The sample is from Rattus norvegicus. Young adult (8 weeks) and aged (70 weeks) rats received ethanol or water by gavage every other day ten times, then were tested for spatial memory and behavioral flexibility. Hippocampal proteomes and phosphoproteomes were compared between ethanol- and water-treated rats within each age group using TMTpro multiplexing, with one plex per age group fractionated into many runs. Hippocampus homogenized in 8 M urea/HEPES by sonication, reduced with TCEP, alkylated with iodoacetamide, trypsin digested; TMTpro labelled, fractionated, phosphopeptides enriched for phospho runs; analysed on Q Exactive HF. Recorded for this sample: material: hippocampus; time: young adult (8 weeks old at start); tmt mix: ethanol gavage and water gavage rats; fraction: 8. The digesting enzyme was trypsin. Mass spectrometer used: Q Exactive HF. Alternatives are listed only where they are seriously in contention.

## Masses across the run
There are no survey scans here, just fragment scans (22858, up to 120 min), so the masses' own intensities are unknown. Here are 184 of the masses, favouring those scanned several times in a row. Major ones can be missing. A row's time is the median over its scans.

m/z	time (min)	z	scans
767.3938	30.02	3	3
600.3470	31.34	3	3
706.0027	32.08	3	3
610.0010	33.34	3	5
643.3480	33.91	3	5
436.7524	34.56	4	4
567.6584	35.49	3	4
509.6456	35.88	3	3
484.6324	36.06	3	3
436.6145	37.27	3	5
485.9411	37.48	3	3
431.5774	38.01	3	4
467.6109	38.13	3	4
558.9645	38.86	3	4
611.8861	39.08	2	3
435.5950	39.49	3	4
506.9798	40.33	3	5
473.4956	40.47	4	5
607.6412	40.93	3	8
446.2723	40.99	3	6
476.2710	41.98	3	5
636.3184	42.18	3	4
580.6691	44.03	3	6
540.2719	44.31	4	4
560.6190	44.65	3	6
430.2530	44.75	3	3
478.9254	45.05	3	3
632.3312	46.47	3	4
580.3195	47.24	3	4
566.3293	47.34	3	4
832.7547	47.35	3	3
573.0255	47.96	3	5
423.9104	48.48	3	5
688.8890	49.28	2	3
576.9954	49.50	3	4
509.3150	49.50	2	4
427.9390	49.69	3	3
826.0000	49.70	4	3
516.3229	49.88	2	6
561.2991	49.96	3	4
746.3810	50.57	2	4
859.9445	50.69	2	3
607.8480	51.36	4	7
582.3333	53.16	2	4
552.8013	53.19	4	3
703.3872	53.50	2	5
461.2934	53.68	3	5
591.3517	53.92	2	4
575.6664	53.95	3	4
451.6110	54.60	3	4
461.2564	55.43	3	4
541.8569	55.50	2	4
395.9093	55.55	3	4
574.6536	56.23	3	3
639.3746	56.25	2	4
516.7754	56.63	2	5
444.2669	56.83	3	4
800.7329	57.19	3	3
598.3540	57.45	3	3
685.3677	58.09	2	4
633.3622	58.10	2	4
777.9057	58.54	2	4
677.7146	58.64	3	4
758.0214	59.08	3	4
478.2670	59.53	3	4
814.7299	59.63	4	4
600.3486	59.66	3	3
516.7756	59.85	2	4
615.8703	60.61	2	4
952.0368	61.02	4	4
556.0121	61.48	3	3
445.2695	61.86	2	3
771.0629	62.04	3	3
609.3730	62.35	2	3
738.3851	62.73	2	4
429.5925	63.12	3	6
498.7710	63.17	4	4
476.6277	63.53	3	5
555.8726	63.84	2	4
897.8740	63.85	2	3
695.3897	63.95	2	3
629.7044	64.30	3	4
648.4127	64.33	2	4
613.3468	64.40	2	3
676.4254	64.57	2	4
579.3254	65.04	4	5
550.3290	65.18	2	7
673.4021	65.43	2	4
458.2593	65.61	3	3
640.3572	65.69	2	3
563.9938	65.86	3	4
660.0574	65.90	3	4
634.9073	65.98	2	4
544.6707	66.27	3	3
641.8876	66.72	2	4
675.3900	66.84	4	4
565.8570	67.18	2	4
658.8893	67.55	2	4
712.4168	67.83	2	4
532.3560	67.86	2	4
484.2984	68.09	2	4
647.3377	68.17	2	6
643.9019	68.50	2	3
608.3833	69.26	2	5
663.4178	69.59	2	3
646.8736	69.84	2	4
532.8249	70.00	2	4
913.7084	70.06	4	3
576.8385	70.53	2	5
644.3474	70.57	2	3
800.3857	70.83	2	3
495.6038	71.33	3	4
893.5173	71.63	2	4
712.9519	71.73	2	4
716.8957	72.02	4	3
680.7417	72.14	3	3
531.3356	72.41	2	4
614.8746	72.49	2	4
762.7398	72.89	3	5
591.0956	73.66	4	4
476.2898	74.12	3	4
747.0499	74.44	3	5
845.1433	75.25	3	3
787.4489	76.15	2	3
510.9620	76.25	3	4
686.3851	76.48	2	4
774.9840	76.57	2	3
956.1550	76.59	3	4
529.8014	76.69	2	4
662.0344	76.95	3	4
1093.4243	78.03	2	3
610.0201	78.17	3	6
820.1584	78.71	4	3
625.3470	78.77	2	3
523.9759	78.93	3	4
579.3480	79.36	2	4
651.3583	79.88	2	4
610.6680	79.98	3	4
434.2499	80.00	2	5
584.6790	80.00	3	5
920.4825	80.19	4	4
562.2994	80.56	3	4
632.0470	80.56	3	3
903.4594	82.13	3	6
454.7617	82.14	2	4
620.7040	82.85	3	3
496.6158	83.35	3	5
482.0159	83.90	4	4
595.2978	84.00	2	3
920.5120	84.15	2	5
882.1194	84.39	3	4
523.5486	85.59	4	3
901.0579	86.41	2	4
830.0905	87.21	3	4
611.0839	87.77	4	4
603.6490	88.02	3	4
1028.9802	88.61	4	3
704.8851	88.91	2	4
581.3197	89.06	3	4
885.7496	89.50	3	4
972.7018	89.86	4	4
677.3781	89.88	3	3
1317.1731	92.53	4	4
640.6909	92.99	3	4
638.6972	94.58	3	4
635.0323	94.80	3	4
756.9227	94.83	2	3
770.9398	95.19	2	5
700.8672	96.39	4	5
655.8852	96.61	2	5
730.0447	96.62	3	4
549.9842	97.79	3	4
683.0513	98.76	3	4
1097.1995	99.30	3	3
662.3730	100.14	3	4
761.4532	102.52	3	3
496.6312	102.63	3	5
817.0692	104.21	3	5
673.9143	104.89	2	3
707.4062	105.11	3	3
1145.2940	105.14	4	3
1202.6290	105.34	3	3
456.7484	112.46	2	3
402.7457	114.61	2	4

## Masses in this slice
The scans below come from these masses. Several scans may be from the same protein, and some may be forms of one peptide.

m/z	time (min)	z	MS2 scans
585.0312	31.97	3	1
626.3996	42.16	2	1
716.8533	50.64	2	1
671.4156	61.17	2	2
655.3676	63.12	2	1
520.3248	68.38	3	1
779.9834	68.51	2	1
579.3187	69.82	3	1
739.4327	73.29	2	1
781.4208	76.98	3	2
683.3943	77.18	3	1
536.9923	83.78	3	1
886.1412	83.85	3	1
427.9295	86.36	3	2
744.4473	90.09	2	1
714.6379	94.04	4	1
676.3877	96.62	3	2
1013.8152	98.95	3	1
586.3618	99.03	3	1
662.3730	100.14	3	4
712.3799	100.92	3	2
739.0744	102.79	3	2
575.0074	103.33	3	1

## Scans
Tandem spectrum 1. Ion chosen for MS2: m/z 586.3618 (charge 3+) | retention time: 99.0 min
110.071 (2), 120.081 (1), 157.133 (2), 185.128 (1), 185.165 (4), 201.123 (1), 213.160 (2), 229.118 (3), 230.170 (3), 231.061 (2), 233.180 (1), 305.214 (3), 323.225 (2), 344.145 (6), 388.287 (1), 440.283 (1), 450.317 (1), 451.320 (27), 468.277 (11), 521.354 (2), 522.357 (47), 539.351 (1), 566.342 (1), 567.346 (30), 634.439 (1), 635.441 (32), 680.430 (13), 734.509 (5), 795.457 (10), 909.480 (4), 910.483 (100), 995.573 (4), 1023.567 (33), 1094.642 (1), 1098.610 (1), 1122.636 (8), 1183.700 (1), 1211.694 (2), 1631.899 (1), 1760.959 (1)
Ions assigned:
y1 +K[TMTpro] 451.320
y2 +A 522.357
y3 +I 635.441
y4 +V 734.509
b1 +[TMTpro]-Y 468.277
b2 +V 567.346
b3 +L 680.430
b4 +D 795.457
b5 +D 910.483
b6 +L 1023.567
b7 +V 1122.636
a1 440.283
a2 539.351
a6 995.573
a7 1094.642
internal IA-CO 157.133
internal IA 185.128
internal VL-CO 185.165
internal LD-CO 201.123
internal VL 213.160
internal LD 229.118
internal DD 231.061
internal LDD 344.145
cleaved tag 305.214
Call: [TMTpro]-YVLDDLVIAK[TMTpro]
Confidence in the match: very high
Alternative assignments: nothing close
From: Exocyst complex component 3 (Exoc3, Q62825)

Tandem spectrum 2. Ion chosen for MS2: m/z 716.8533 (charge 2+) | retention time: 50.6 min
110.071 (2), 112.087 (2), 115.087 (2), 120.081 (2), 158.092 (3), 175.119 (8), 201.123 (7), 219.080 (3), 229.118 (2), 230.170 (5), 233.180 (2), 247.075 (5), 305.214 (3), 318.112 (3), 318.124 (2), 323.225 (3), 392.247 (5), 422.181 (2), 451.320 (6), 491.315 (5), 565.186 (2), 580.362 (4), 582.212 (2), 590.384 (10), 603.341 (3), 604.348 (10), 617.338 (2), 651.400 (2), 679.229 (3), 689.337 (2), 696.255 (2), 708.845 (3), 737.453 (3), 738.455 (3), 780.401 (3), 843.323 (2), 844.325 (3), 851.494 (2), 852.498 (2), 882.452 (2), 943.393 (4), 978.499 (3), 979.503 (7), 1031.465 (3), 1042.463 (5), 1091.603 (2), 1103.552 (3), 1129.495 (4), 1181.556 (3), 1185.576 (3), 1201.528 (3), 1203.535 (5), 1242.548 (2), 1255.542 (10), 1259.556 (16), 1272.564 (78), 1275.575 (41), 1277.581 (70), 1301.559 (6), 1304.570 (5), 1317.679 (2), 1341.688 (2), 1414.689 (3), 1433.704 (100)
Ions assigned:
y1 +R 175.119
y3 +SC[Carbamidomethyl] 422.181
y4 +C[Carbamidomethyl] 582.212
y5 +N 696.255
y6 +F 843.323
b1 +[TMTpro]-S 392.247
b2 +V 491.315
b3 +V 590.384
b4 +F 737.453
b5 +N 851.494
y1-NH3 158.092
y2-NH3 318.124
y4-NH3 565.186
y5-NH3 679.229
imm R-NH3 112.087
imm F 120.081
cleaved tag 305.214
Call: [TMTpro]-SVVFNC[Carbamidomethyl]SC[Carbamidomethyl]R
Confidence in the match: high
Alternative assignments: nothing close
From: Signal-induced proliferation-associated 1-like protein 1 (Sipa1l1, O35412)

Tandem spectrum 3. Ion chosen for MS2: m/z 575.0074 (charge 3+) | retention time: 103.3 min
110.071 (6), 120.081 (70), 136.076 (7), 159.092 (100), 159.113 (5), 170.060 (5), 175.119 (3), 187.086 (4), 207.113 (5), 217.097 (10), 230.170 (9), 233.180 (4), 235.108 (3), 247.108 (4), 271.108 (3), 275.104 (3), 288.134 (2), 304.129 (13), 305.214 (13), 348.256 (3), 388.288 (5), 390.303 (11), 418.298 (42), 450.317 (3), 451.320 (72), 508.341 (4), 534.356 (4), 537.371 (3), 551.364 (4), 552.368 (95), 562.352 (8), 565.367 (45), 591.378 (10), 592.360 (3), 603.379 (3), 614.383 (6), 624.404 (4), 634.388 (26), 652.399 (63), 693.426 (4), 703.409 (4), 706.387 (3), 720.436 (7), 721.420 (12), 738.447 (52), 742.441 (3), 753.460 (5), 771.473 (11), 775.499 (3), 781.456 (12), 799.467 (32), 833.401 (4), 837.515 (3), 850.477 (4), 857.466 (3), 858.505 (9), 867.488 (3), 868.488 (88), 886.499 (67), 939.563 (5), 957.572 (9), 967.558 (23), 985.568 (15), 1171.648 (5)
Ions assigned:
y1 +K[TMTpro] 451.320
y2 +T 552.368
y3 +W 738.447
y4 +V 837.515
b1 +[TMTpro]-I 418.298
b2 +F 565.367
b3 +S 652.399
b4 +F 799.467
b5 +S 886.499
b6 +V 985.568
b7 +W 1171.648
y2-H2O 534.356
y3-H2O 720.436
y3-NH3 721.420
b3-H2O 634.388
b4-H2O 781.456
b5-H2O 868.488
b6-H2O 967.558
a1 390.303
a2 537.371
a3 624.404
a4 771.473
a5 858.505
a6 957.572
internal FS-CO 207.113
internal FS-H2O 217.097
internal FS 235.108
internal WT 288.134
imm F 120.081
imm W 159.092
cleaved tag 305.214
Call: [TMTpro]-IFSFSVWTK[TMTpro]
Confidence in the match: very high
Alternative assignments: nothing close
From: B-cell receptor-associated protein (Bcap29, Q5XIU4)

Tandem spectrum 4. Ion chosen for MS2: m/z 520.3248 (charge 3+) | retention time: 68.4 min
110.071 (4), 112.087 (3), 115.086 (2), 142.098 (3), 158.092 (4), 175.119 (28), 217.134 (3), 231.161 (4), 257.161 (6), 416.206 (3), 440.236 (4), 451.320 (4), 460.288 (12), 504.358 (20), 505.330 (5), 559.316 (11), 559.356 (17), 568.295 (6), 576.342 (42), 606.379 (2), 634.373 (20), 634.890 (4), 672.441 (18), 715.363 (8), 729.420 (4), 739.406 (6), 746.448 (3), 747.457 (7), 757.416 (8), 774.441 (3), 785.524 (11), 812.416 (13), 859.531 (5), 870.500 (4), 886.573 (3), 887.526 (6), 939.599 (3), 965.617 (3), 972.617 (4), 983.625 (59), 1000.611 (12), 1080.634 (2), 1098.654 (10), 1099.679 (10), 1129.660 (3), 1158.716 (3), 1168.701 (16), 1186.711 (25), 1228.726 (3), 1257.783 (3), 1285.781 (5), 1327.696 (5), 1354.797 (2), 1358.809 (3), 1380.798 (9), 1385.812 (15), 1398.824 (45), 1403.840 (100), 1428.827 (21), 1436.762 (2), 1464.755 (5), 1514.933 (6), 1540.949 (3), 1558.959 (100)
Ions assigned:
y1 +R 175.119
y4 +SVV 460.288
y5 +V 559.356
y6 +L 672.441
y7 +L 785.524
y8 +T 886.573
y9 +P 983.625
y10 +D 1098.654
b1²⁺ +[TMTpro]-R 231.161
b2 +D 576.342
b4 +PT 774.441
b5 +L 887.526
b6 +L 1000.611
b7 +V 1099.679
b8 +S 1186.711
b9 +V 1285.781
y1-NH3 158.092
y2-NH3 257.161
y9-H2O 965.617
y10-H2O 1080.634
b2-NH3 559.316
b4-NH3 757.416
b5-NH3 870.500
b8-H2O 1168.701
a4 746.448
a5 859.531
a6 972.617
a8 1158.716
a9 1257.783
parent 1558.959
imm R-NH3 112.087
Call: [TMTpro]-RDPTLLVSVVR
Confidence in the match: very high
Alternative assignments: nothing close
From: Exocyst complex component 3 (Exoc3, Q62825)

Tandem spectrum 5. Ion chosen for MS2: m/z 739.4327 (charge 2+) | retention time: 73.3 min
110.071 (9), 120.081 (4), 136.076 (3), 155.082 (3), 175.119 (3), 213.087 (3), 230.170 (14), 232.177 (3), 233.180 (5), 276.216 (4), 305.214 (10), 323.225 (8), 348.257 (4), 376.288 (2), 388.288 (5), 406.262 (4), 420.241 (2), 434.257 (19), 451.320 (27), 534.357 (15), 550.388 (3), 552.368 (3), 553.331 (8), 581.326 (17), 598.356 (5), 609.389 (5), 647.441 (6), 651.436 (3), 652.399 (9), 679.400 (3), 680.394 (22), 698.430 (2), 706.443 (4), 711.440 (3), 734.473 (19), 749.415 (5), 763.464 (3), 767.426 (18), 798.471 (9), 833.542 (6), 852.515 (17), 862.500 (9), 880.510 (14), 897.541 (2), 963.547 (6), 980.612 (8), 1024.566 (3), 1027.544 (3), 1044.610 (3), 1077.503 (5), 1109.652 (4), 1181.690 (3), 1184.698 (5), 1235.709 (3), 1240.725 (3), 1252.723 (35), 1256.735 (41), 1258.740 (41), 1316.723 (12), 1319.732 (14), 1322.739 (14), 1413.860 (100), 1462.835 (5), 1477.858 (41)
Ions assigned:
y1 +K[TMTpro] 451.320
y2 +M[Oxidation] 598.356
y3 +I 711.440
y4 +S 798.471
y5 +V 897.541
y6 +F 1044.610
b1 +[TMTpro]-E 434.257
b2 +F 581.326
b3 +V 680.394
b4 +S 767.426
b5 +I 880.510
b6 +M[Oxidation] 1027.544
y2-CH4SO 534.357
y3-CH4SO 647.441
y4-CH4SO 734.473
y5-CH4SO 833.542
y6-CH4SO 980.612
b4-H2O 749.415
b5-H2O 862.500
b6-CH4SO 963.547
a1 406.262
a2 553.331
a3 652.399
a5 852.515
parent 1477.858
imm F 120.081
cleaved tag 305.214
Call: [TMTpro]-EFVSIM[Oxidation]K[TMTpro]
Confidence in the match: very high
Alternative assignments: nothing close
From: Calcium uptake protein 1, mitochondrial (Micu1, Q6P6Q9)

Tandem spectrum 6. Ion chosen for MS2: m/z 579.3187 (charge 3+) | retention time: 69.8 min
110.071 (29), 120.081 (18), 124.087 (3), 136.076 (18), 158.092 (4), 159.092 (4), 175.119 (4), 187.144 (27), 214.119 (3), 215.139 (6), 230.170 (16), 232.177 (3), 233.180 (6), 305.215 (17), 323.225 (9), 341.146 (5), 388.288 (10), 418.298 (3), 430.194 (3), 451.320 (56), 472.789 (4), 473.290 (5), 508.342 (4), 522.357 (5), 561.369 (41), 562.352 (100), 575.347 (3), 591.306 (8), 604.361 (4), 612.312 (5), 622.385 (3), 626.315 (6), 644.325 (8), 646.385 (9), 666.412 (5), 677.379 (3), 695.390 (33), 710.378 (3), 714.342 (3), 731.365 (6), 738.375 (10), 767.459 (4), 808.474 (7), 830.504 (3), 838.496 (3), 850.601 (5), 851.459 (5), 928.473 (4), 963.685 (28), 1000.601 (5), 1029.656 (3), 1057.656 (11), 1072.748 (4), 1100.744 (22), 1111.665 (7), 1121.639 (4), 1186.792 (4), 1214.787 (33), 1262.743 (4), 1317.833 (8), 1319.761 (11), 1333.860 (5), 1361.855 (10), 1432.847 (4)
Ions assigned:
y1 +K[TMTpro] 451.320
y3 +DE 695.390
y4 +L 808.474
b2 +TI 215.139
b6 644.325
b9 +VNA 928.473
y2-H2O 562.352
y3-H2O 677.379
b6-H2O 626.315
a2 187.144
internal ETQA 430.194
cleaved tag 305.215
Call: TIETQAVNALDEK[TMTpro]
Confidence in the match: moderate
Alternative assignments: nothing close
From: Leucine zipper transcription factor-like protein 1 (Lztfl1, Q562C6), if the peptide is right

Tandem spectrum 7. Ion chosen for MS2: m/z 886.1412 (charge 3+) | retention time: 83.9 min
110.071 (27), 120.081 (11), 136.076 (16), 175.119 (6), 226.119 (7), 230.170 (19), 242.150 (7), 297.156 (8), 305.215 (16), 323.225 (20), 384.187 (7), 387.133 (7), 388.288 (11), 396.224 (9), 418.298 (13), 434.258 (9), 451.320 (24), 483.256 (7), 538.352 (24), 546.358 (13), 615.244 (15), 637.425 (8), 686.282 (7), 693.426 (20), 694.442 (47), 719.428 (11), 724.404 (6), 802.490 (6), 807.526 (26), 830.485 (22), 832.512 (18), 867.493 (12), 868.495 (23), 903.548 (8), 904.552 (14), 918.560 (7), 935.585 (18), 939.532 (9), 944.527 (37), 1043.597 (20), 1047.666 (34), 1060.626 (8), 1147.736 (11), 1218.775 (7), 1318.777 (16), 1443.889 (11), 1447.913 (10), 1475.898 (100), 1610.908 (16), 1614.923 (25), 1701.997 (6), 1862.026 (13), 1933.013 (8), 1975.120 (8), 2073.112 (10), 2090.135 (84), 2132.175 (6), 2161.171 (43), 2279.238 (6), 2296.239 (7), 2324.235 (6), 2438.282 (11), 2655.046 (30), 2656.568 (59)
Ions assigned:
b1 +[TMTpro]-I 418.298
b2 +Q 546.358
b3 +F 693.426
b4 +H 830.485
b5 +N 944.527
b6 +V 1043.597
b7 +K[TMTpro] 1475.898
b9 +PE 1701.997
b10 +C[Carbamidomethyl] 1862.026
b11 +L 1975.120
b12 +D 2090.135
b13 +A 2161.171
b14 +Y 2324.235
b15 +N 2438.282
b12-NH3 2073.112
a4 802.490
a7 1447.913
a14 2296.239
internal PEC[Carbamidomethyl] 387.133
internal PEC[Carbamidomethyl]LD 615.244
internal PEC[Carbamidomethyl]LDA 686.282
imm H 110.071
imm F 120.081
imm Y 136.076
cleaved tag 305.215
Call: [TMTpro]-IQFHNVK[TMTpro]PEC[Carbamidomethyl]LDAYNSL
Confidence in the match: very high
Alternative assignments: nothing close
From: Nipsnap homolog 1 (Nipsnap1, A0A8I6ALY8)

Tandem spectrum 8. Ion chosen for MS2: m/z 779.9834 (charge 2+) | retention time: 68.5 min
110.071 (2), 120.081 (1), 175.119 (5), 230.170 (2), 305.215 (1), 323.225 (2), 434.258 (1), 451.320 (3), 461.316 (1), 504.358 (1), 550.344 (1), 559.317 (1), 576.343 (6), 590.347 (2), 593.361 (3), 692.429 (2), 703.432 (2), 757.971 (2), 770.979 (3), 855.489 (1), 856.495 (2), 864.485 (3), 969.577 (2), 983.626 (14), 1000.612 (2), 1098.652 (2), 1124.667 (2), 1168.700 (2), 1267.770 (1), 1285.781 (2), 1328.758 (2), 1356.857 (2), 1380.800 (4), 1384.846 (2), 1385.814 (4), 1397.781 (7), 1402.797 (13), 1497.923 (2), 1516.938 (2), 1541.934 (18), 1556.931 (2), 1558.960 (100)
Same neutral mass as scan 4, in a different charge state and at about the same time. The peaks in common include scan 4's b2, b6, b9, y1, y9 and y10.
Ions assigned:
y1 +R 175.119
y9 983.626
y10 +D 1098.652
b1 +[TMTpro]-R 461.316
b2 +D 576.343
b6 1000.612
b7²⁺ +V 550.344
b9 +SV 1285.781
b10 +V 1384.846
b2-NH3 559.317
b8-H2O 1168.700
b9-H2O 1267.770
a10 1356.857
parent-H2O²⁺ 770.979
parent 1558.960
cleaved tag 305.215
Call: [TMTpro]-RDPTLLVSVVR
Confidence in the match: very high
Alternative assignments: nothing close
From: Exocyst complex component 3 (Exoc3, Q62825)

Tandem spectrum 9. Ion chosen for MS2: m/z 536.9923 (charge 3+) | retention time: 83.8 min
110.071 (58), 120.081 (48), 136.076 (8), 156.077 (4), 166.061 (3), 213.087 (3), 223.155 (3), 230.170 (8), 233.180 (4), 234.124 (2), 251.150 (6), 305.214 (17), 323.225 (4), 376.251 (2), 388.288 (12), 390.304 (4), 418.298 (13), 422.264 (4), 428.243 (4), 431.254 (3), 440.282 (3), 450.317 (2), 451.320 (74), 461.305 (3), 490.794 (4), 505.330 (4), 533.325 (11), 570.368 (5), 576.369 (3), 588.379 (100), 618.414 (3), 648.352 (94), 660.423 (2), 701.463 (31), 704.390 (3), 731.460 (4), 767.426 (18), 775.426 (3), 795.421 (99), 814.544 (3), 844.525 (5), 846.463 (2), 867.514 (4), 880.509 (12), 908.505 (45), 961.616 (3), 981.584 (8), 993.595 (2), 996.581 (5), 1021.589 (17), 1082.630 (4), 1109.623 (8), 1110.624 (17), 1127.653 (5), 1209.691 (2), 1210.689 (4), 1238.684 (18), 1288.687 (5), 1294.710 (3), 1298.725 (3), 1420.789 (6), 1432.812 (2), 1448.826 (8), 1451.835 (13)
Ions assigned:
y1 +K[TMTpro] 451.320
y2 +H 588.379
y3 +L 701.463
y4 +I 814.544
y5 +F 961.616
b1 +[TMTpro]-I 418.298
b2 +D 533.325
b3 +D 648.352
b4 +F 795.421
b5 +I 908.505
b6 +L 1021.589
y2-H2O 570.368
a1 390.304
a2 505.330
a4 767.426
a5 880.509
a6 993.595
internal LH-CO 223.155
internal LH 251.150
imm H 110.071
imm F 120.081
cleaved tag 305.214
Call: [TMTpro]-IDDFILHK[TMTpro]
Confidence in the match: very high
Alternative assignments: nothing close
From: Protein kinase C theta type (Prkcq, Q9WTQ0)

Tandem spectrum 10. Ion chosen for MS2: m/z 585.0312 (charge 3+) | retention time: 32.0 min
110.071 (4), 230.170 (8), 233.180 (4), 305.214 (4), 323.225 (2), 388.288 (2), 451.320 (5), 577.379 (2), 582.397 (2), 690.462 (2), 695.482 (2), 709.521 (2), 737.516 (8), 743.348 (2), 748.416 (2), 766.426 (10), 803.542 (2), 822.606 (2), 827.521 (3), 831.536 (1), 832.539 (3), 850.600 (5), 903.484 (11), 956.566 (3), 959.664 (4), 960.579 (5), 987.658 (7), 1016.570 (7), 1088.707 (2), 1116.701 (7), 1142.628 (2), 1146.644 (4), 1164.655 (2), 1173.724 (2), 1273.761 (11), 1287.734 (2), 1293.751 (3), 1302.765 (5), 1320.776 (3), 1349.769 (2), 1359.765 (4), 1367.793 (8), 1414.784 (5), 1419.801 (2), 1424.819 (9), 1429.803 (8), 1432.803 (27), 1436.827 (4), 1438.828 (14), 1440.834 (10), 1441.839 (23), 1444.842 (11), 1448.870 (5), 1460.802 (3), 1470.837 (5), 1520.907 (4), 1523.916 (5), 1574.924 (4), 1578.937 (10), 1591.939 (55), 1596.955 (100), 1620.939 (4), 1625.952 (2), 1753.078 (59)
Ions assigned:
y1 +K[TMTpro] 451.320
y4 +EGE 766.426
y5 +H 903.484
y6 +L 1016.570
b1 +[TMTpro]-K[TMTpro] 737.516
b2 +L 850.600
b3 +H 987.658
b4 +E 1116.701
b5 +G 1173.724
b6 +E 1302.765
y4-H2O 748.416
a1 709.521
a2 822.606
a3 959.664
a4 1088.707
parent 1753.078
imm H 110.071
cleaved tag 305.214
Call: [TMTpro]-K[TMTpro]LHEGEK[TMTpro]
Confidence in the match: high
Alternative assignments: nothing close
From: Similar to RIKEN cDNA 2210416J16 (Predicted), isoform CRA_a (RGD1566224_predicted, A6JF98)

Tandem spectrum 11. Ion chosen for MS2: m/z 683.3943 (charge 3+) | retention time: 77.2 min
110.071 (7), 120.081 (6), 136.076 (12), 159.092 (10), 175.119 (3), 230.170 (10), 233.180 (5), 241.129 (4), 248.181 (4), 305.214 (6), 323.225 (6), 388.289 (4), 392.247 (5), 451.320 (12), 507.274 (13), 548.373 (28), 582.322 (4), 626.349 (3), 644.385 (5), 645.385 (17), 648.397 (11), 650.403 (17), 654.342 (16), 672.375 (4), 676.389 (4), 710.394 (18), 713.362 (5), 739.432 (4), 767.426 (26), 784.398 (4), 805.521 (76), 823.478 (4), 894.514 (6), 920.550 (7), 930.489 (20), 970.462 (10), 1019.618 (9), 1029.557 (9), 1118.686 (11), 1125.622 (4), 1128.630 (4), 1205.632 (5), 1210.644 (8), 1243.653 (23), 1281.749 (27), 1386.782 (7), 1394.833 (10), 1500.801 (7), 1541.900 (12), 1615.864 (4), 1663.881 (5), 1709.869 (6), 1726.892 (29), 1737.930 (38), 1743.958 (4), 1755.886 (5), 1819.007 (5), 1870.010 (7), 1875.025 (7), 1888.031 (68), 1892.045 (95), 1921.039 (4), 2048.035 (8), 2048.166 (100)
Ions assigned:
y1 +K[TMTpro] 451.320
y2 +P 548.373
y4 +TR 805.521
y5 +D 920.550
y6 +V 1019.618
y7 +V 1118.686
y8 +Y 1281.749
y9 +I 1394.833
y10 +F 1541.900
b1 +[TMTpro]-S 392.247
b2 +D 507.274
b3 +F 654.342
b4 +I 767.426
b5 +Y 930.489
b6 +V 1029.557
b7 +V 1128.630
b8 +D 1243.653
b10 +TR 1500.801
a3 626.349
a4 739.432
parent 2048.166
imm F 120.081
imm Y 136.076
cleaved tag 305.214
Call: [TMTpro]-SDFIYVVDTRPK[TMTpro]
Confidence in the match: very high
Alternative assignments: nothing close
From: Myotubularin related protein 7 (Mtmr7, A0A8I6GGY0)

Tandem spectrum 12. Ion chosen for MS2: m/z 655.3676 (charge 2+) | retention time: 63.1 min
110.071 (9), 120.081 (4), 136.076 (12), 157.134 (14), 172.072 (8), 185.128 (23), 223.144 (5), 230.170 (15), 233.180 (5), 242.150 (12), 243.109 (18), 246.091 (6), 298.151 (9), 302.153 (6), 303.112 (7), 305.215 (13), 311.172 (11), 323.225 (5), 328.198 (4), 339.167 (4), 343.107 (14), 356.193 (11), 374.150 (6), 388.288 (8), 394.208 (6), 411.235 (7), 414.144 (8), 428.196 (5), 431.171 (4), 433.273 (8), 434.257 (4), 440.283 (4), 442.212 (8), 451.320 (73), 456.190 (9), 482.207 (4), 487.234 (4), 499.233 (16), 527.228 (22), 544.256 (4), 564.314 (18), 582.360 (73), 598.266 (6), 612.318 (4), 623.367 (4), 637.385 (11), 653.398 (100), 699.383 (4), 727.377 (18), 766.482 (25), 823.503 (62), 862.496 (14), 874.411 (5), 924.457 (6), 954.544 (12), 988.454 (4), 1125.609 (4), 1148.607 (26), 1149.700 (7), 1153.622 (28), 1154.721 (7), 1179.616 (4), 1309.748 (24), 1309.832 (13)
Ions assigned:
y1 +K[TMTpro] 451.320
y2 +M 582.360
y3 +A 653.398
y4 +L 766.482
y5 +G 823.503
y6 +M 954.544
y8 +GN 1125.609
b2 +IA 185.128
b3 +G 242.150
b4 +N 356.193
b5 +M 487.234
b6 +G 544.256
y9-NH3 1179.616
b4-NH3 339.167
b6-NH3 527.228
a2 157.134
a4 328.198
internal GN 172.072
internal AGN 243.109
internal NM 246.091
internal MGL 302.153
internal GNM 303.112
internal AGNM 374.150
cleaved tag 305.215
Call: IAGNMGLAMK[TMTpro]
Confidence in the match: very high
Alternative assignments: nothing close
From: Sterol carrier protein 2 (Scp2, P11915)

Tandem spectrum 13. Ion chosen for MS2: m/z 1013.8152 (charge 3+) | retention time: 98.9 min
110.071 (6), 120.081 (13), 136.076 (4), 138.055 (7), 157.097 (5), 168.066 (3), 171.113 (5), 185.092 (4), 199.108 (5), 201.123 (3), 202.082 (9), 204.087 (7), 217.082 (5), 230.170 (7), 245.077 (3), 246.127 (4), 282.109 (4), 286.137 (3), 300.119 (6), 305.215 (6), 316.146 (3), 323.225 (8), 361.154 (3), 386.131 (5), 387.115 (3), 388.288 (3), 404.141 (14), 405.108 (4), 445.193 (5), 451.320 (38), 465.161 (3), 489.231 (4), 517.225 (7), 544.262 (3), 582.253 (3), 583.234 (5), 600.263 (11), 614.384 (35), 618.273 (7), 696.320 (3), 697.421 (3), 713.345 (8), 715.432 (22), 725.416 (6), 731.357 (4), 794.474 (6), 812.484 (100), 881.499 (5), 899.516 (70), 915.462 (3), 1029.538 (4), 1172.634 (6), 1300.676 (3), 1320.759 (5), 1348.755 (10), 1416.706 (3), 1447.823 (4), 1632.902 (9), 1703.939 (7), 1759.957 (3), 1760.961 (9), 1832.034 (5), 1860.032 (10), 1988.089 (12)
Ions assigned:
y1 +K[TMTpro] 451.320
y2 +Y 614.384
y3 +T 715.432
y4 +P 812.484
y5 +S 899.516
y7 +C[Carbamidomethyl]I 1172.634
y9 +DE 1416.706
b2 +SN 202.082
b4 +SD 404.141
b5 +I 517.225
b6 +T 618.273
b7 +I 731.357
y3-H2O 697.421
y4-H2O 794.474
y5-H2O 881.499
b4-H2O 386.131
b4-NH3 387.115
b6-H2O 600.263
b7-H2O 713.345
a5 489.231
internal SP-CO 157.097
internal PT-CO 171.113
internal SP 185.092
internal PT 199.108
internal IS 201.123
internal SE 217.082
internal DE 245.077
internal C[Carbamidomethyl]IS 361.154
internal DEC[Carbamidomethyl] 405.108
internal SELD 445.193
internal DSFD 465.161
imm F 120.081
imm Y 136.076
cleaved tag 305.215
Call: SNSDITISELDVDSFDEC[Carbamidomethyl]ISPTYK[TMTpro]
Confidence in the match: very high
Alternative assignments: nothing close
From: Signal-induced proliferation-associated 1-like protein 1 (Sipa1l1, O35412)

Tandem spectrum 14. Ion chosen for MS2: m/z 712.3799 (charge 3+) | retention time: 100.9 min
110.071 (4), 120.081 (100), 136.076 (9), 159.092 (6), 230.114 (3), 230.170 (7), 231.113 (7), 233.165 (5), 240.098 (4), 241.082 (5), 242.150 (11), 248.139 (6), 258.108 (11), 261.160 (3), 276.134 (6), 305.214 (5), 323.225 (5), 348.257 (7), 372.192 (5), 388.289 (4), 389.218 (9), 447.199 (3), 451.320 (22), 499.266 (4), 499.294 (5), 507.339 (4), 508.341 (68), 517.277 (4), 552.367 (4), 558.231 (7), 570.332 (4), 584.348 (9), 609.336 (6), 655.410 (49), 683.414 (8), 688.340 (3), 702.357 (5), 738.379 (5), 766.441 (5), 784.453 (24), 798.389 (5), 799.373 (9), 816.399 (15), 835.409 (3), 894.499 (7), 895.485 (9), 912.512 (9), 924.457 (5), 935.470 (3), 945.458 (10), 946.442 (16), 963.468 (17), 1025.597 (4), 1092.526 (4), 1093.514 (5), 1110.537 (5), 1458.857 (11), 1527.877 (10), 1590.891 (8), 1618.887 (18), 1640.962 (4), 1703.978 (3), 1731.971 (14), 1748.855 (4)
Ions assigned:
y1 +K[TMTpro] 451.320
y2 +G 508.341
y3 +F 655.410
y4 +E 784.453
y5 +Q 912.512
y6 +L 1025.597
b2 +QF 276.134
b3 +L 389.218
b4 +Q 517.277
b6 +GQ 702.357
b7 +N 816.399
b8 +F 963.468
b9 +F 1110.537
y4-H2O 766.441
y5-H2O 894.499
y5-NH3 895.485
b3-NH3 372.192
b4-H2O 499.266
b7-H2O 798.389
b7-NH3 799.373
b8-H2O 945.458
b8-NH3 946.442
b9-H2O 1092.526
b9-NH3 1093.514
a2 248.139
a8 935.470
internal QE-CO 230.114
internal FL-CO 233.165
internal QE-H2O 240.098
internal LQ 242.150
internal QE 258.108
internal FL 261.160
internal GQNF 447.199
imm F 120.081
cleaved tag 305.214
Call: QFLQGQNFFLQEFGK[TMTpro]
Confidence in the match: very high
Alternative assignments: nothing close
From: Alpha-mannosidase 2C1 (Man2c1, P21139)

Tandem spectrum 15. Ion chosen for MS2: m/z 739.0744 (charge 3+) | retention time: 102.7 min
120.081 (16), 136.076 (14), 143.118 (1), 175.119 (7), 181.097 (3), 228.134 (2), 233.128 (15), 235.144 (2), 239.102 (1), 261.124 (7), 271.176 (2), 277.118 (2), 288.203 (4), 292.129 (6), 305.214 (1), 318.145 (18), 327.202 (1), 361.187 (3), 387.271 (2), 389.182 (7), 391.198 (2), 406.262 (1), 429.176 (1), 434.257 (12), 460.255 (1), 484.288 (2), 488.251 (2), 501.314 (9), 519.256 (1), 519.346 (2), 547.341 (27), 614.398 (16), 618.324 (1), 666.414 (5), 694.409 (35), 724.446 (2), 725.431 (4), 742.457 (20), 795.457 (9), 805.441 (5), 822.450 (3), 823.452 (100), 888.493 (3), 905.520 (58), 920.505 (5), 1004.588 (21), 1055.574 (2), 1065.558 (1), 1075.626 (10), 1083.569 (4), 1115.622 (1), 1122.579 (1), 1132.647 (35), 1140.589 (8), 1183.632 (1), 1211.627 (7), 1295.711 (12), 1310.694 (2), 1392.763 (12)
Ions assigned:
y1 +R 175.119
y2 +L 288.203
y3 +V 387.271
y4 +N 501.314
y5 +I 614.398
y6 +Q 742.457
y7 +Y 905.520
y8 +V 1004.588
y9 +A 1075.626
y10 +G 1132.647
y11 +Y 1295.711
y12 +P 1392.763
b1 +[TMTpro]-E 434.257
b2 +L 547.341
b3 +F 694.409
b4 +E 823.452
b5 +P 920.505
b6 +Y 1083.569
b7 +G 1140.589
b8 +A 1211.627
b9 +V 1310.694
y2-NH3 271.176
y4-NH3 484.288
y6-NH3 725.431
y7-NH3 888.493
y10-NH3 1115.622
b4-H2O 805.441
b6-H2O 1065.558
b7-H2O 1122.579
a1 406.262
a2 519.346
a3 666.414
a4 795.457
a6 1055.574
a8 1183.632
internal IN 228.134
internal PY-CO 233.128
internal PY 261.124
internal FE 277.118
internal YQ 292.129
internal PYG 318.145
internal INV 327.202
internal PYGA 389.182
internal VYQ 391.198
internal PYGAV 488.251
internal YQIN 519.256
imm F 120.081
imm Y 136.076
cleaved tag 305.214
Call: [TMTpro]-ELFEPYGAVYQINVLR
Confidence in the match: very high
Alternative assignments: nothing close
From: CUGBP Elav-like family member 2 (Celf2, Q792H5)

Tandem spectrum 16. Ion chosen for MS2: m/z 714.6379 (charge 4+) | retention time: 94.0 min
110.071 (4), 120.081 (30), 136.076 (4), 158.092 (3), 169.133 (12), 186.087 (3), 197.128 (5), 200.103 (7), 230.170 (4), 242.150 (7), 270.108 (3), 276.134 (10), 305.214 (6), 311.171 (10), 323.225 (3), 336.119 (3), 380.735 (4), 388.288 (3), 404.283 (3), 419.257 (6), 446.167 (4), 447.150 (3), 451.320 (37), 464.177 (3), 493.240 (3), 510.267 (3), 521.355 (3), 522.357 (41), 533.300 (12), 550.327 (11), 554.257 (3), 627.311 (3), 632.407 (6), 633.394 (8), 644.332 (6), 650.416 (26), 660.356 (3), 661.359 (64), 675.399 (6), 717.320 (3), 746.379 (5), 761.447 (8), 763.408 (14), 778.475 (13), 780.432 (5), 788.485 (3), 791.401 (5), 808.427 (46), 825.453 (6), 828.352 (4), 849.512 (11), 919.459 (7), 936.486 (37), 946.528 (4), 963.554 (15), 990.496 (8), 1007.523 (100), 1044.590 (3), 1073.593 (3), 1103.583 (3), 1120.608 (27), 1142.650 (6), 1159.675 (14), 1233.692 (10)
Ions assigned:
y1 +K[TMTpro] 451.320
y2 +A 522.357
y3 +Q 650.416
y4 +Q 778.475
y5 +A 849.512
y6 +N 963.554
y8 +PV 1159.675
b1 +[TMTpro]-N 419.257
b2 +N 533.300
b3 +Q 661.359
b4 +F 808.427
b5 +Q 936.486
b6 +A 1007.523
b7 +L 1120.608
b8 +L 1233.692
y3-H2O 632.407
y3-NH3 633.394
y4-NH3 761.447
y6-NH3 946.528
y8-NH3 1142.650
b3-NH3 644.332
b4-NH3 791.401
b5-NH3 919.459
b6-NH3 990.496
b7-NH3 1103.583
a4 780.432
internal NA-CO 158.092
internal PV-CO 169.133
internal NA 186.087
internal PV 197.128
internal QA 200.103
internal LQ 242.150
internal GDP 270.108
internal QF 276.134
internal PVN 311.171
internal YGD 336.119
internal QYGD 464.177
internal PVNAQ 510.267
imm F 120.081
imm Y 136.076
cleaved tag 305.214
Call: [TMTpro]-NNQFQALLQYGDPVNAQQAK[TMTpro]
Confidence in the match: very high
Alternative assignments: nothing close
From: Polypyrimidine tract-binding protein 2 (Ptbp2, Q66H20)

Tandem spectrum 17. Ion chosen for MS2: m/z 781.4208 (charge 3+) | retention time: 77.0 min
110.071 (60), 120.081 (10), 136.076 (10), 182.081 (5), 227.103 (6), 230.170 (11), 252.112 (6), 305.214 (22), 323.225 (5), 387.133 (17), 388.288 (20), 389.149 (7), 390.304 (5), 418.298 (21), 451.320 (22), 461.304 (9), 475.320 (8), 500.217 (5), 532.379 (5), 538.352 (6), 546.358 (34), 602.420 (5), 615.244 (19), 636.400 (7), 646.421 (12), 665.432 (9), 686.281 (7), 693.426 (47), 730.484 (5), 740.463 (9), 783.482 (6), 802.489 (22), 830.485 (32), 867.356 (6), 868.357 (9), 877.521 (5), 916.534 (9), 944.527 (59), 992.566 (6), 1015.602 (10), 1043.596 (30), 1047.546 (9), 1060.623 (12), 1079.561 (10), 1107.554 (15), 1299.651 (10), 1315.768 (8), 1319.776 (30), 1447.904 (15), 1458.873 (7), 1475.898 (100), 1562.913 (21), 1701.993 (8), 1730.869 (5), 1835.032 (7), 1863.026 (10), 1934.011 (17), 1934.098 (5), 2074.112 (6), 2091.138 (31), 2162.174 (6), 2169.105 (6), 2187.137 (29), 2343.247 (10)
Against scan 7, the neutral mass is about 314.16 Da lighter. Recurring here: that scan's b1, b2, b3, b4, b5, b6, b7 and b9.
Ions assigned:
y1 +Y 182.081
y7 867.356
y8 +K[TMTpro] 1299.651
b1 +[TMTpro]-I 418.298
b2 +Q 546.358
b3 +F 693.426
b4 +H 830.485
b5 +N 944.527
b6 +V 1043.596
b7 +K[TMTpro] 1475.898
b9 +PE 1701.993
b7-NH3 1458.873
a1 390.304
a3 665.432
a4 802.489
a5 916.534
a6 1015.602
a7 1447.904
internal PE 227.103
internal PEC[Carbamidomethyl] 387.133
internal C[Carbamidomethyl]LD 389.149
internal PEC[Carbamidomethyl]L 500.217
internal VK[TMTpro] 532.379
internal PEC[Carbamidomethyl]LD 615.244
internal NVK[TMTpro] 646.421
internal PEC[Carbamidomethyl]LDA 686.281
internal HNVK[TMTpro] 783.482
imm H 110.071
imm F 120.081
imm Y 136.076
cleaved tag 305.214
Call: [TMTpro]-IQFHNVK[TMTpro]PEC[Carbamidomethyl]LDAY
Confidence in the match: moderate
Alternative assignments: [TMTpro]-LQFHNVK[TMTpro]PEC[Carbamidomethyl]LDAY [very low]
From: Nipsnap homolog 1 (Nipsnap1, A0A8I6ALY8)

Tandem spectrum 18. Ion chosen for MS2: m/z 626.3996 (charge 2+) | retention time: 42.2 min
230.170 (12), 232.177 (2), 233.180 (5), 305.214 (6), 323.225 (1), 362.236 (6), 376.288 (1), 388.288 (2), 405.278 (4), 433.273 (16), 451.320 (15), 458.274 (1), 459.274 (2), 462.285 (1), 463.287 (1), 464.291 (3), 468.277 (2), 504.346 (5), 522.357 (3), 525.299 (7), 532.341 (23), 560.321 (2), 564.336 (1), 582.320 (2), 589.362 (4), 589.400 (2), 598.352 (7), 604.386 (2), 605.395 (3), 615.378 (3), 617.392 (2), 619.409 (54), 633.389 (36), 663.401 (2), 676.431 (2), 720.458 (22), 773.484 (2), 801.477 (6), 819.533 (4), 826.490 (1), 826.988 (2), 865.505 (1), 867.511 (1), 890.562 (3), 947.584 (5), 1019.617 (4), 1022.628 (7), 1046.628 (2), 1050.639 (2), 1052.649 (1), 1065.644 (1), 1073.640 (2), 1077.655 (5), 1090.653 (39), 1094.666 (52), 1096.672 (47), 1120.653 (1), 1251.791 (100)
Ions assigned:
y1 +K[TMTpro] 451.320
y2 +A 522.357
y3 +P 619.409
y4 +T 720.458
y5 +V 819.533
y6 +A 890.562
b1 +[TMTpro]-G 362.236
b2 +A 433.273
b3 +V 532.341
b4 +T 633.389
b6 +PA 801.477
b4-H2O 615.378
a2 405.278
a3 504.346
a4 605.395
a6 773.484
parent-H2O²⁺ 617.392
parent 1251.791
cleaved tag 305.214
Call: [TMTpro]-GAVTPAK[TMTpro]
Confidence in the match: very high
Alternative assignments: nothing close
From: Nucleolin (Ncl, P13383)

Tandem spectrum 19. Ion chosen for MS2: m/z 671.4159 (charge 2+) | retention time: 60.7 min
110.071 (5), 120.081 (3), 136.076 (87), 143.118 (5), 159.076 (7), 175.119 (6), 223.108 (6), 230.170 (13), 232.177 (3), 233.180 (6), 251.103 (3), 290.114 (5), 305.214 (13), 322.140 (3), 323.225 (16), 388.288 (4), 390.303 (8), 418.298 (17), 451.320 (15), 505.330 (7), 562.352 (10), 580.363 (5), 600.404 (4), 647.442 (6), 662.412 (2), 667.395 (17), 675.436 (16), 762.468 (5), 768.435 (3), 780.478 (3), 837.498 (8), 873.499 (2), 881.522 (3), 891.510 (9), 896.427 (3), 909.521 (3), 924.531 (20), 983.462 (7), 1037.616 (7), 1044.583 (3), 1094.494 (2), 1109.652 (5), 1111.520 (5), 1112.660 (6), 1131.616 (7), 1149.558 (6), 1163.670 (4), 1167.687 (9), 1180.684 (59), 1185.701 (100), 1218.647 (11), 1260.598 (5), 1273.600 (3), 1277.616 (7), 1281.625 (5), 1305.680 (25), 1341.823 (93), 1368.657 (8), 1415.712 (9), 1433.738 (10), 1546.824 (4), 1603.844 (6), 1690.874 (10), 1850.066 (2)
Ions assigned:
y1 +K[TMTpro] 451.320
y2 +E 580.363
y3 +S 667.395
y4 +I 780.478
y5 +G 837.498
y6 +S 924.531
b1 +[TMTpro]-L 418.298
b2 +S 505.330
b3 +G 562.352
b4 +I 675.436
b5 +S 762.468
b6 +E 891.510
b6-H2O 873.499
a1 390.303
a4 647.442
parent-H2O²⁺ 662.412
parent 1341.823
cleaved tag 305.214
Call: [TMTpro]-LSGISEK[TMTpro]
Confidence in the match: low
Alternative assignments: [TMTpro]-ISGLSEK[TMTpro] [low]
From: F-BAR domain only protein 2 (Fcho2, D3ZYR1)

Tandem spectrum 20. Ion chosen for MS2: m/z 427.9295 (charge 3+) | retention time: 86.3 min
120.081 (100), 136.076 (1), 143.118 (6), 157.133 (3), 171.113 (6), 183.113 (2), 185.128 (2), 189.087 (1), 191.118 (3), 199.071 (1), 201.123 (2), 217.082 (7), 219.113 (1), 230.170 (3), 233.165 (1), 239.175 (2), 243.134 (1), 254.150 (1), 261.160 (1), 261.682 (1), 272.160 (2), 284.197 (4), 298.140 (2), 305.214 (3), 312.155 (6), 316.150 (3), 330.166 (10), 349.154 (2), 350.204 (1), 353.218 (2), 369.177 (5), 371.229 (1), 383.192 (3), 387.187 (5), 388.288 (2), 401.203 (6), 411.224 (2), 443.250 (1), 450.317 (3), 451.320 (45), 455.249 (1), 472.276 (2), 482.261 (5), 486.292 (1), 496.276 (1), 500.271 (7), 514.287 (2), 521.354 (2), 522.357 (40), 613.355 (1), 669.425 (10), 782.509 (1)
Ions assigned:
y1 +K[TMTpro] 451.320
y2 +A 522.357
y2²⁺ 261.682
y3 +F 669.425
y4 +L 782.509
b2 +VA 171.113
b3 +I 284.197
b4 +S 371.229
b5 +E 500.271
b6 +L 613.355
b4-H2O 353.218
b5-H2O 482.261
a2 143.118
a5 472.276
internal AI-CO 157.133
internal IS-H2O 183.113
internal AI 185.128
internal SE-CO 189.087
internal FA-CO 191.118
internal SE-H2O 199.071
internal IS 201.123
internal SE 217.082
internal FA 219.113
internal LF-CO 233.165
internal EL 243.134
internal AIS-H2O 254.150
internal LF 261.160
internal AIS 272.160
internal ISE-H2O 312.155
internal ISE 330.166
internal AISE 401.203
internal ISEL 443.250
imm F 120.081
cleaved tag 305.214
Call: VAISELFAK[TMTpro]
Confidence in the match: very high
Alternative assignments: nothing close
From: Nucleolin (Ncl, P13383)

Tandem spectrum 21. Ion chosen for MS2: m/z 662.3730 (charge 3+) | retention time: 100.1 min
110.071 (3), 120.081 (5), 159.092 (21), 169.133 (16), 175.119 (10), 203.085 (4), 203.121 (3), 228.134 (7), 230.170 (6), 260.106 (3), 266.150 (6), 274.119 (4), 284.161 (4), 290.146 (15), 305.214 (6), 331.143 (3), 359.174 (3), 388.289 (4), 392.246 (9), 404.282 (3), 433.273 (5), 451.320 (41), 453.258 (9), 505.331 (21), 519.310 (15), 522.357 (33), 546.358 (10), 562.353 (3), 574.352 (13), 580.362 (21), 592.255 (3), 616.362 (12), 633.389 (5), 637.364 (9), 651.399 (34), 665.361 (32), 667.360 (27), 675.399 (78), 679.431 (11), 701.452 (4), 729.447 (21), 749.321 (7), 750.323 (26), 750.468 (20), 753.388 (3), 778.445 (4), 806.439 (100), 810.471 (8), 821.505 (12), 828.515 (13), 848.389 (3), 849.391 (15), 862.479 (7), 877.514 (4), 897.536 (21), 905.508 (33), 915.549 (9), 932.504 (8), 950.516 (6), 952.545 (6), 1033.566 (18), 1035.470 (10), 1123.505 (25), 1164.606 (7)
Ions assigned:
y1 +K[TMTpro] 451.320
y2 +A 522.357
y3 +E 651.399
y4 +V 750.468
y5 +A 821.505
y6 +M 952.545
b2 +[TMTpro]-GA 433.273
b3 +L 546.358
b4 +E 675.399
b5 +M 806.439
b6 +V 905.508
b7 +Q 1033.566
b8 +M 1164.606
y2-NH3 505.331
y3-H2O 633.389
a5 778.445
a6 877.514
internal MA 203.085
internal VQ 228.134
internal QM 260.106
internal QMA 331.143
internal MVQ 359.174
cleaved tag 305.214
Call: [TMTpro]-GALEMVQMAVEAK[TMTpro]
Confidence in the match: very high
Alternative assignments: nothing close
From: Trafficking protein particle complex subunit 3 (Trappc3, Q5U1Z2)

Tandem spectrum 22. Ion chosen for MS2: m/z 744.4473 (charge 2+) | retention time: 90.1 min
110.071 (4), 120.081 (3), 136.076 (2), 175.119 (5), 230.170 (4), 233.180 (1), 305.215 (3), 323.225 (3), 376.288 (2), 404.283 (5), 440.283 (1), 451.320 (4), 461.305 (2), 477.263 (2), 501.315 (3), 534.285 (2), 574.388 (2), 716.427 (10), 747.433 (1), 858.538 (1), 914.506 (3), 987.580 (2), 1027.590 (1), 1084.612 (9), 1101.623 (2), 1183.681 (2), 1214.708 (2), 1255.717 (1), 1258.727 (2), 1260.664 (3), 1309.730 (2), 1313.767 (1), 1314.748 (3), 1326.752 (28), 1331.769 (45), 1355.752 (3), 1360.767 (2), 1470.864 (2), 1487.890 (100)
Ions assigned:
y1 +R 175.119
y4 +NIV 501.315
y8 914.506
y9 +L 1027.590
y10 +G 1084.612
b1 +[TMTpro]-V 404.283
b2 +G 461.305
b3 +L 574.388
b6 +GNL 858.538
b7 +E 987.580
b8 +N 1101.623
b9 +I 1214.708
b10 +V 1313.767
a1 376.288
parent 1487.890
cleaved tag 305.215
Call: [TMTpro]-VGLGNLENIVR
Confidence in the match: high
Alternative assignments: nothing close
From: A-kinase anchor protein 6 (Akap6, Q9WVC7)

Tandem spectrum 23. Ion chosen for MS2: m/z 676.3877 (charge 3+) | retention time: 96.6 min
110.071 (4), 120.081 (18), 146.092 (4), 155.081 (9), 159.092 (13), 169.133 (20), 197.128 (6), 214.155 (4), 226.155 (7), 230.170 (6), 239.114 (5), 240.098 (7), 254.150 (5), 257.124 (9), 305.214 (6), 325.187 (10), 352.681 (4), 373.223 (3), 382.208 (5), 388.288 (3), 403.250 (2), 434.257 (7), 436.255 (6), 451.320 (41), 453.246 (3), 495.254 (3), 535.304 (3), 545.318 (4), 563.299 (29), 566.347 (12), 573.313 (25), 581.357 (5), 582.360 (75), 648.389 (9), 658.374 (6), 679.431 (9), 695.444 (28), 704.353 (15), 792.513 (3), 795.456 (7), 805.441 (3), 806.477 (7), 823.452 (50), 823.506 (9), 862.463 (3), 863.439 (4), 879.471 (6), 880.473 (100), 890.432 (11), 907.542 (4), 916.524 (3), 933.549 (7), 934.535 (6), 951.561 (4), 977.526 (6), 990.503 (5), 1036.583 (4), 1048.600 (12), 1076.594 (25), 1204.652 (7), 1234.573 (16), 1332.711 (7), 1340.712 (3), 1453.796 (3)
Ions assigned:
y1 +K[TMTpro] 451.320
y2 +M 582.360
y3 +I 695.444
y4 +Q 823.506
y5 +Q 951.561
b1 +[TMTpro]-E 434.257
b2 +E 563.299
b4 +IF 823.452
b5 +G 880.473
b6 +P 977.526
b7 +V 1076.594
b8 +Q 1204.652
b9 +Q 1332.711
y4-NH3 806.477
y5-NH3 934.535
b3-H2O 658.374
b4-H2O 805.441
b5-H2O 862.463
a2 535.304
a3 648.389
a4 795.456
a7 1048.600
internal GP 155.081
internal PV-CO 169.133
internal PV 197.128
internal GPV 254.150
internal QQ 257.124
internal PVQ 325.187
internal GPVQ 382.208
internal PVQQ 453.246
imm F 120.081
cleaved tag 305.214
Call: [TMTpro]-EEIFGPVQQIMK[TMTpro]
Confidence in the match: very high
Alternative assignments: nothing close
From: Aldehyde dehydrogenase 1A1 (Aldh1a1, P51647) (or a close relative)
Probably mixed in: [TMTpro]-MHMWVEDLLDK[TMTpro] [z=3] - y2 566.347, b2 573.313, y3 679.431, b3 704.353, y4 792.513, b4 890.432, y5 907.542, y6 1036.583

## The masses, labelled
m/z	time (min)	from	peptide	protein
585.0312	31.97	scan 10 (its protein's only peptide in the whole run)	[TMTpro]-K[TMTpro]LHEGEK[TMTpro]	Similar to RIKEN cDNA 2210416J16 (Predicted), isoform CRA_a (A6JF98) (rests on one peptide)
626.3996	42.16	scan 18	[TMTpro]-GAVTPAK[TMTpro]	Ncl
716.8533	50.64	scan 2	[TMTpro]-SVVFNC[Carbamidomethyl]SC[Carbamidomethyl]R	Sipa1l1
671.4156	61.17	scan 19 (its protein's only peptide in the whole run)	[TMTpro]-LSGISEK[TMTpro] (I or L uncertain)	Fcho2 (rests on one peptide)
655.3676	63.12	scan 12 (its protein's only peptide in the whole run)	IAGNMGLAMK[TMTpro]	Scp2 (rests on one peptide)
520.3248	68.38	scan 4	[TMTpro]-RDPTLLVSVVR	Exoc3
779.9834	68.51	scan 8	[TMTpro]-RDPTLLVSVVR	Exoc3
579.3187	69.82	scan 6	TIETQAVNALDEK[TMTpro] (uncertain)	Lztfl1, if the peptide is right
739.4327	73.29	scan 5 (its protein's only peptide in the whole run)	[TMTpro]-EFVSIM[Oxidation]K[TMTpro]	Micu1 (rests on one peptide)
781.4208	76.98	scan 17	[TMTpro]-IQFHNVK[TMTpro]PEC[Carbamidomethyl]LDAY (I or L uncertain)	Nipsnap1
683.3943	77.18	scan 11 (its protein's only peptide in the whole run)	[TMTpro]-SDFIYVVDTRPK[TMTpro]	Mtmr7 (rests on one peptide)
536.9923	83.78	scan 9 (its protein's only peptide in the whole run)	[TMTpro]-IDDFILHK[TMTpro]	Prkcq (rests on one peptide)
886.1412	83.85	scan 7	[TMTpro]-IQFHNVK[TMTpro]PEC[Carbamidomethyl]LDAYNSL	Nipsnap1
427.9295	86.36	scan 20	VAISELFAK[TMTpro]	Ncl
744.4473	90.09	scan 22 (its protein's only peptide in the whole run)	[TMTpro]-VGLGNLENIVR	Akap6 (rests on one peptide)
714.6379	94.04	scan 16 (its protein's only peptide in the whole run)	[TMTpro]-NNQFQALLQYGDPVNAQQAK[TMTpro]	Ptbp2 (rests on one peptide)
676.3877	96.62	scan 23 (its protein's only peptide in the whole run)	[TMTpro]-EEIFGPVQQIMK[TMTpro]	Aldh1a1 (or a close relative) (rests on one peptide)
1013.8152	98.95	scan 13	SNSDITISELDVDSFDEC[Carbamidomethyl]ISPTYK[TMTpro]	Sipa1l1
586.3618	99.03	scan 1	[TMTpro]-YVLDDLVIAK[TMTpro]	Exoc3
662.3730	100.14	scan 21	[TMTpro]-GALEMVQMAVEAK[TMTpro]	Trappc3
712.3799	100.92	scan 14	QFLQGQNFFLQEFGK[TMTpro]	Man2c1
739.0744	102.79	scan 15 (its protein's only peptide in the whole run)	[TMTpro]-ELFEPYGAVYQINVLR	Celf2 (rests on one peptide)
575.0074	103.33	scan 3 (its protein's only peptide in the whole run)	[TMTpro]-IFSFSVWTK[TMTpro]	Bcap29 (rests on one peptide)

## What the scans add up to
- Scans 1, 4 and 8: 2 peptides of Exocyst complex component 3 (Exoc3, Q62825). These scans cover residues 214-224 and 295-304 of its 755 residues.
- Scans 2 and 13: 2 peptides of Signal-induced proliferation-associated 1-like protein 1 (Sipa1l1, O35412). These scans cover residues 174-197 and 933-941 of its 1822 residues.
- Scans 7 and 17: 2 peptides of Nipsnap homolog 1 (Nipsnap1, A0A8I6ALY8). These scans cover residues 104-120 of its 314 residues.
- Scans 18 and 20: 2 peptides of Nucleolin (Ncl, P13383). These scans cover residues 126-132 and 329-337 of its 713 residues.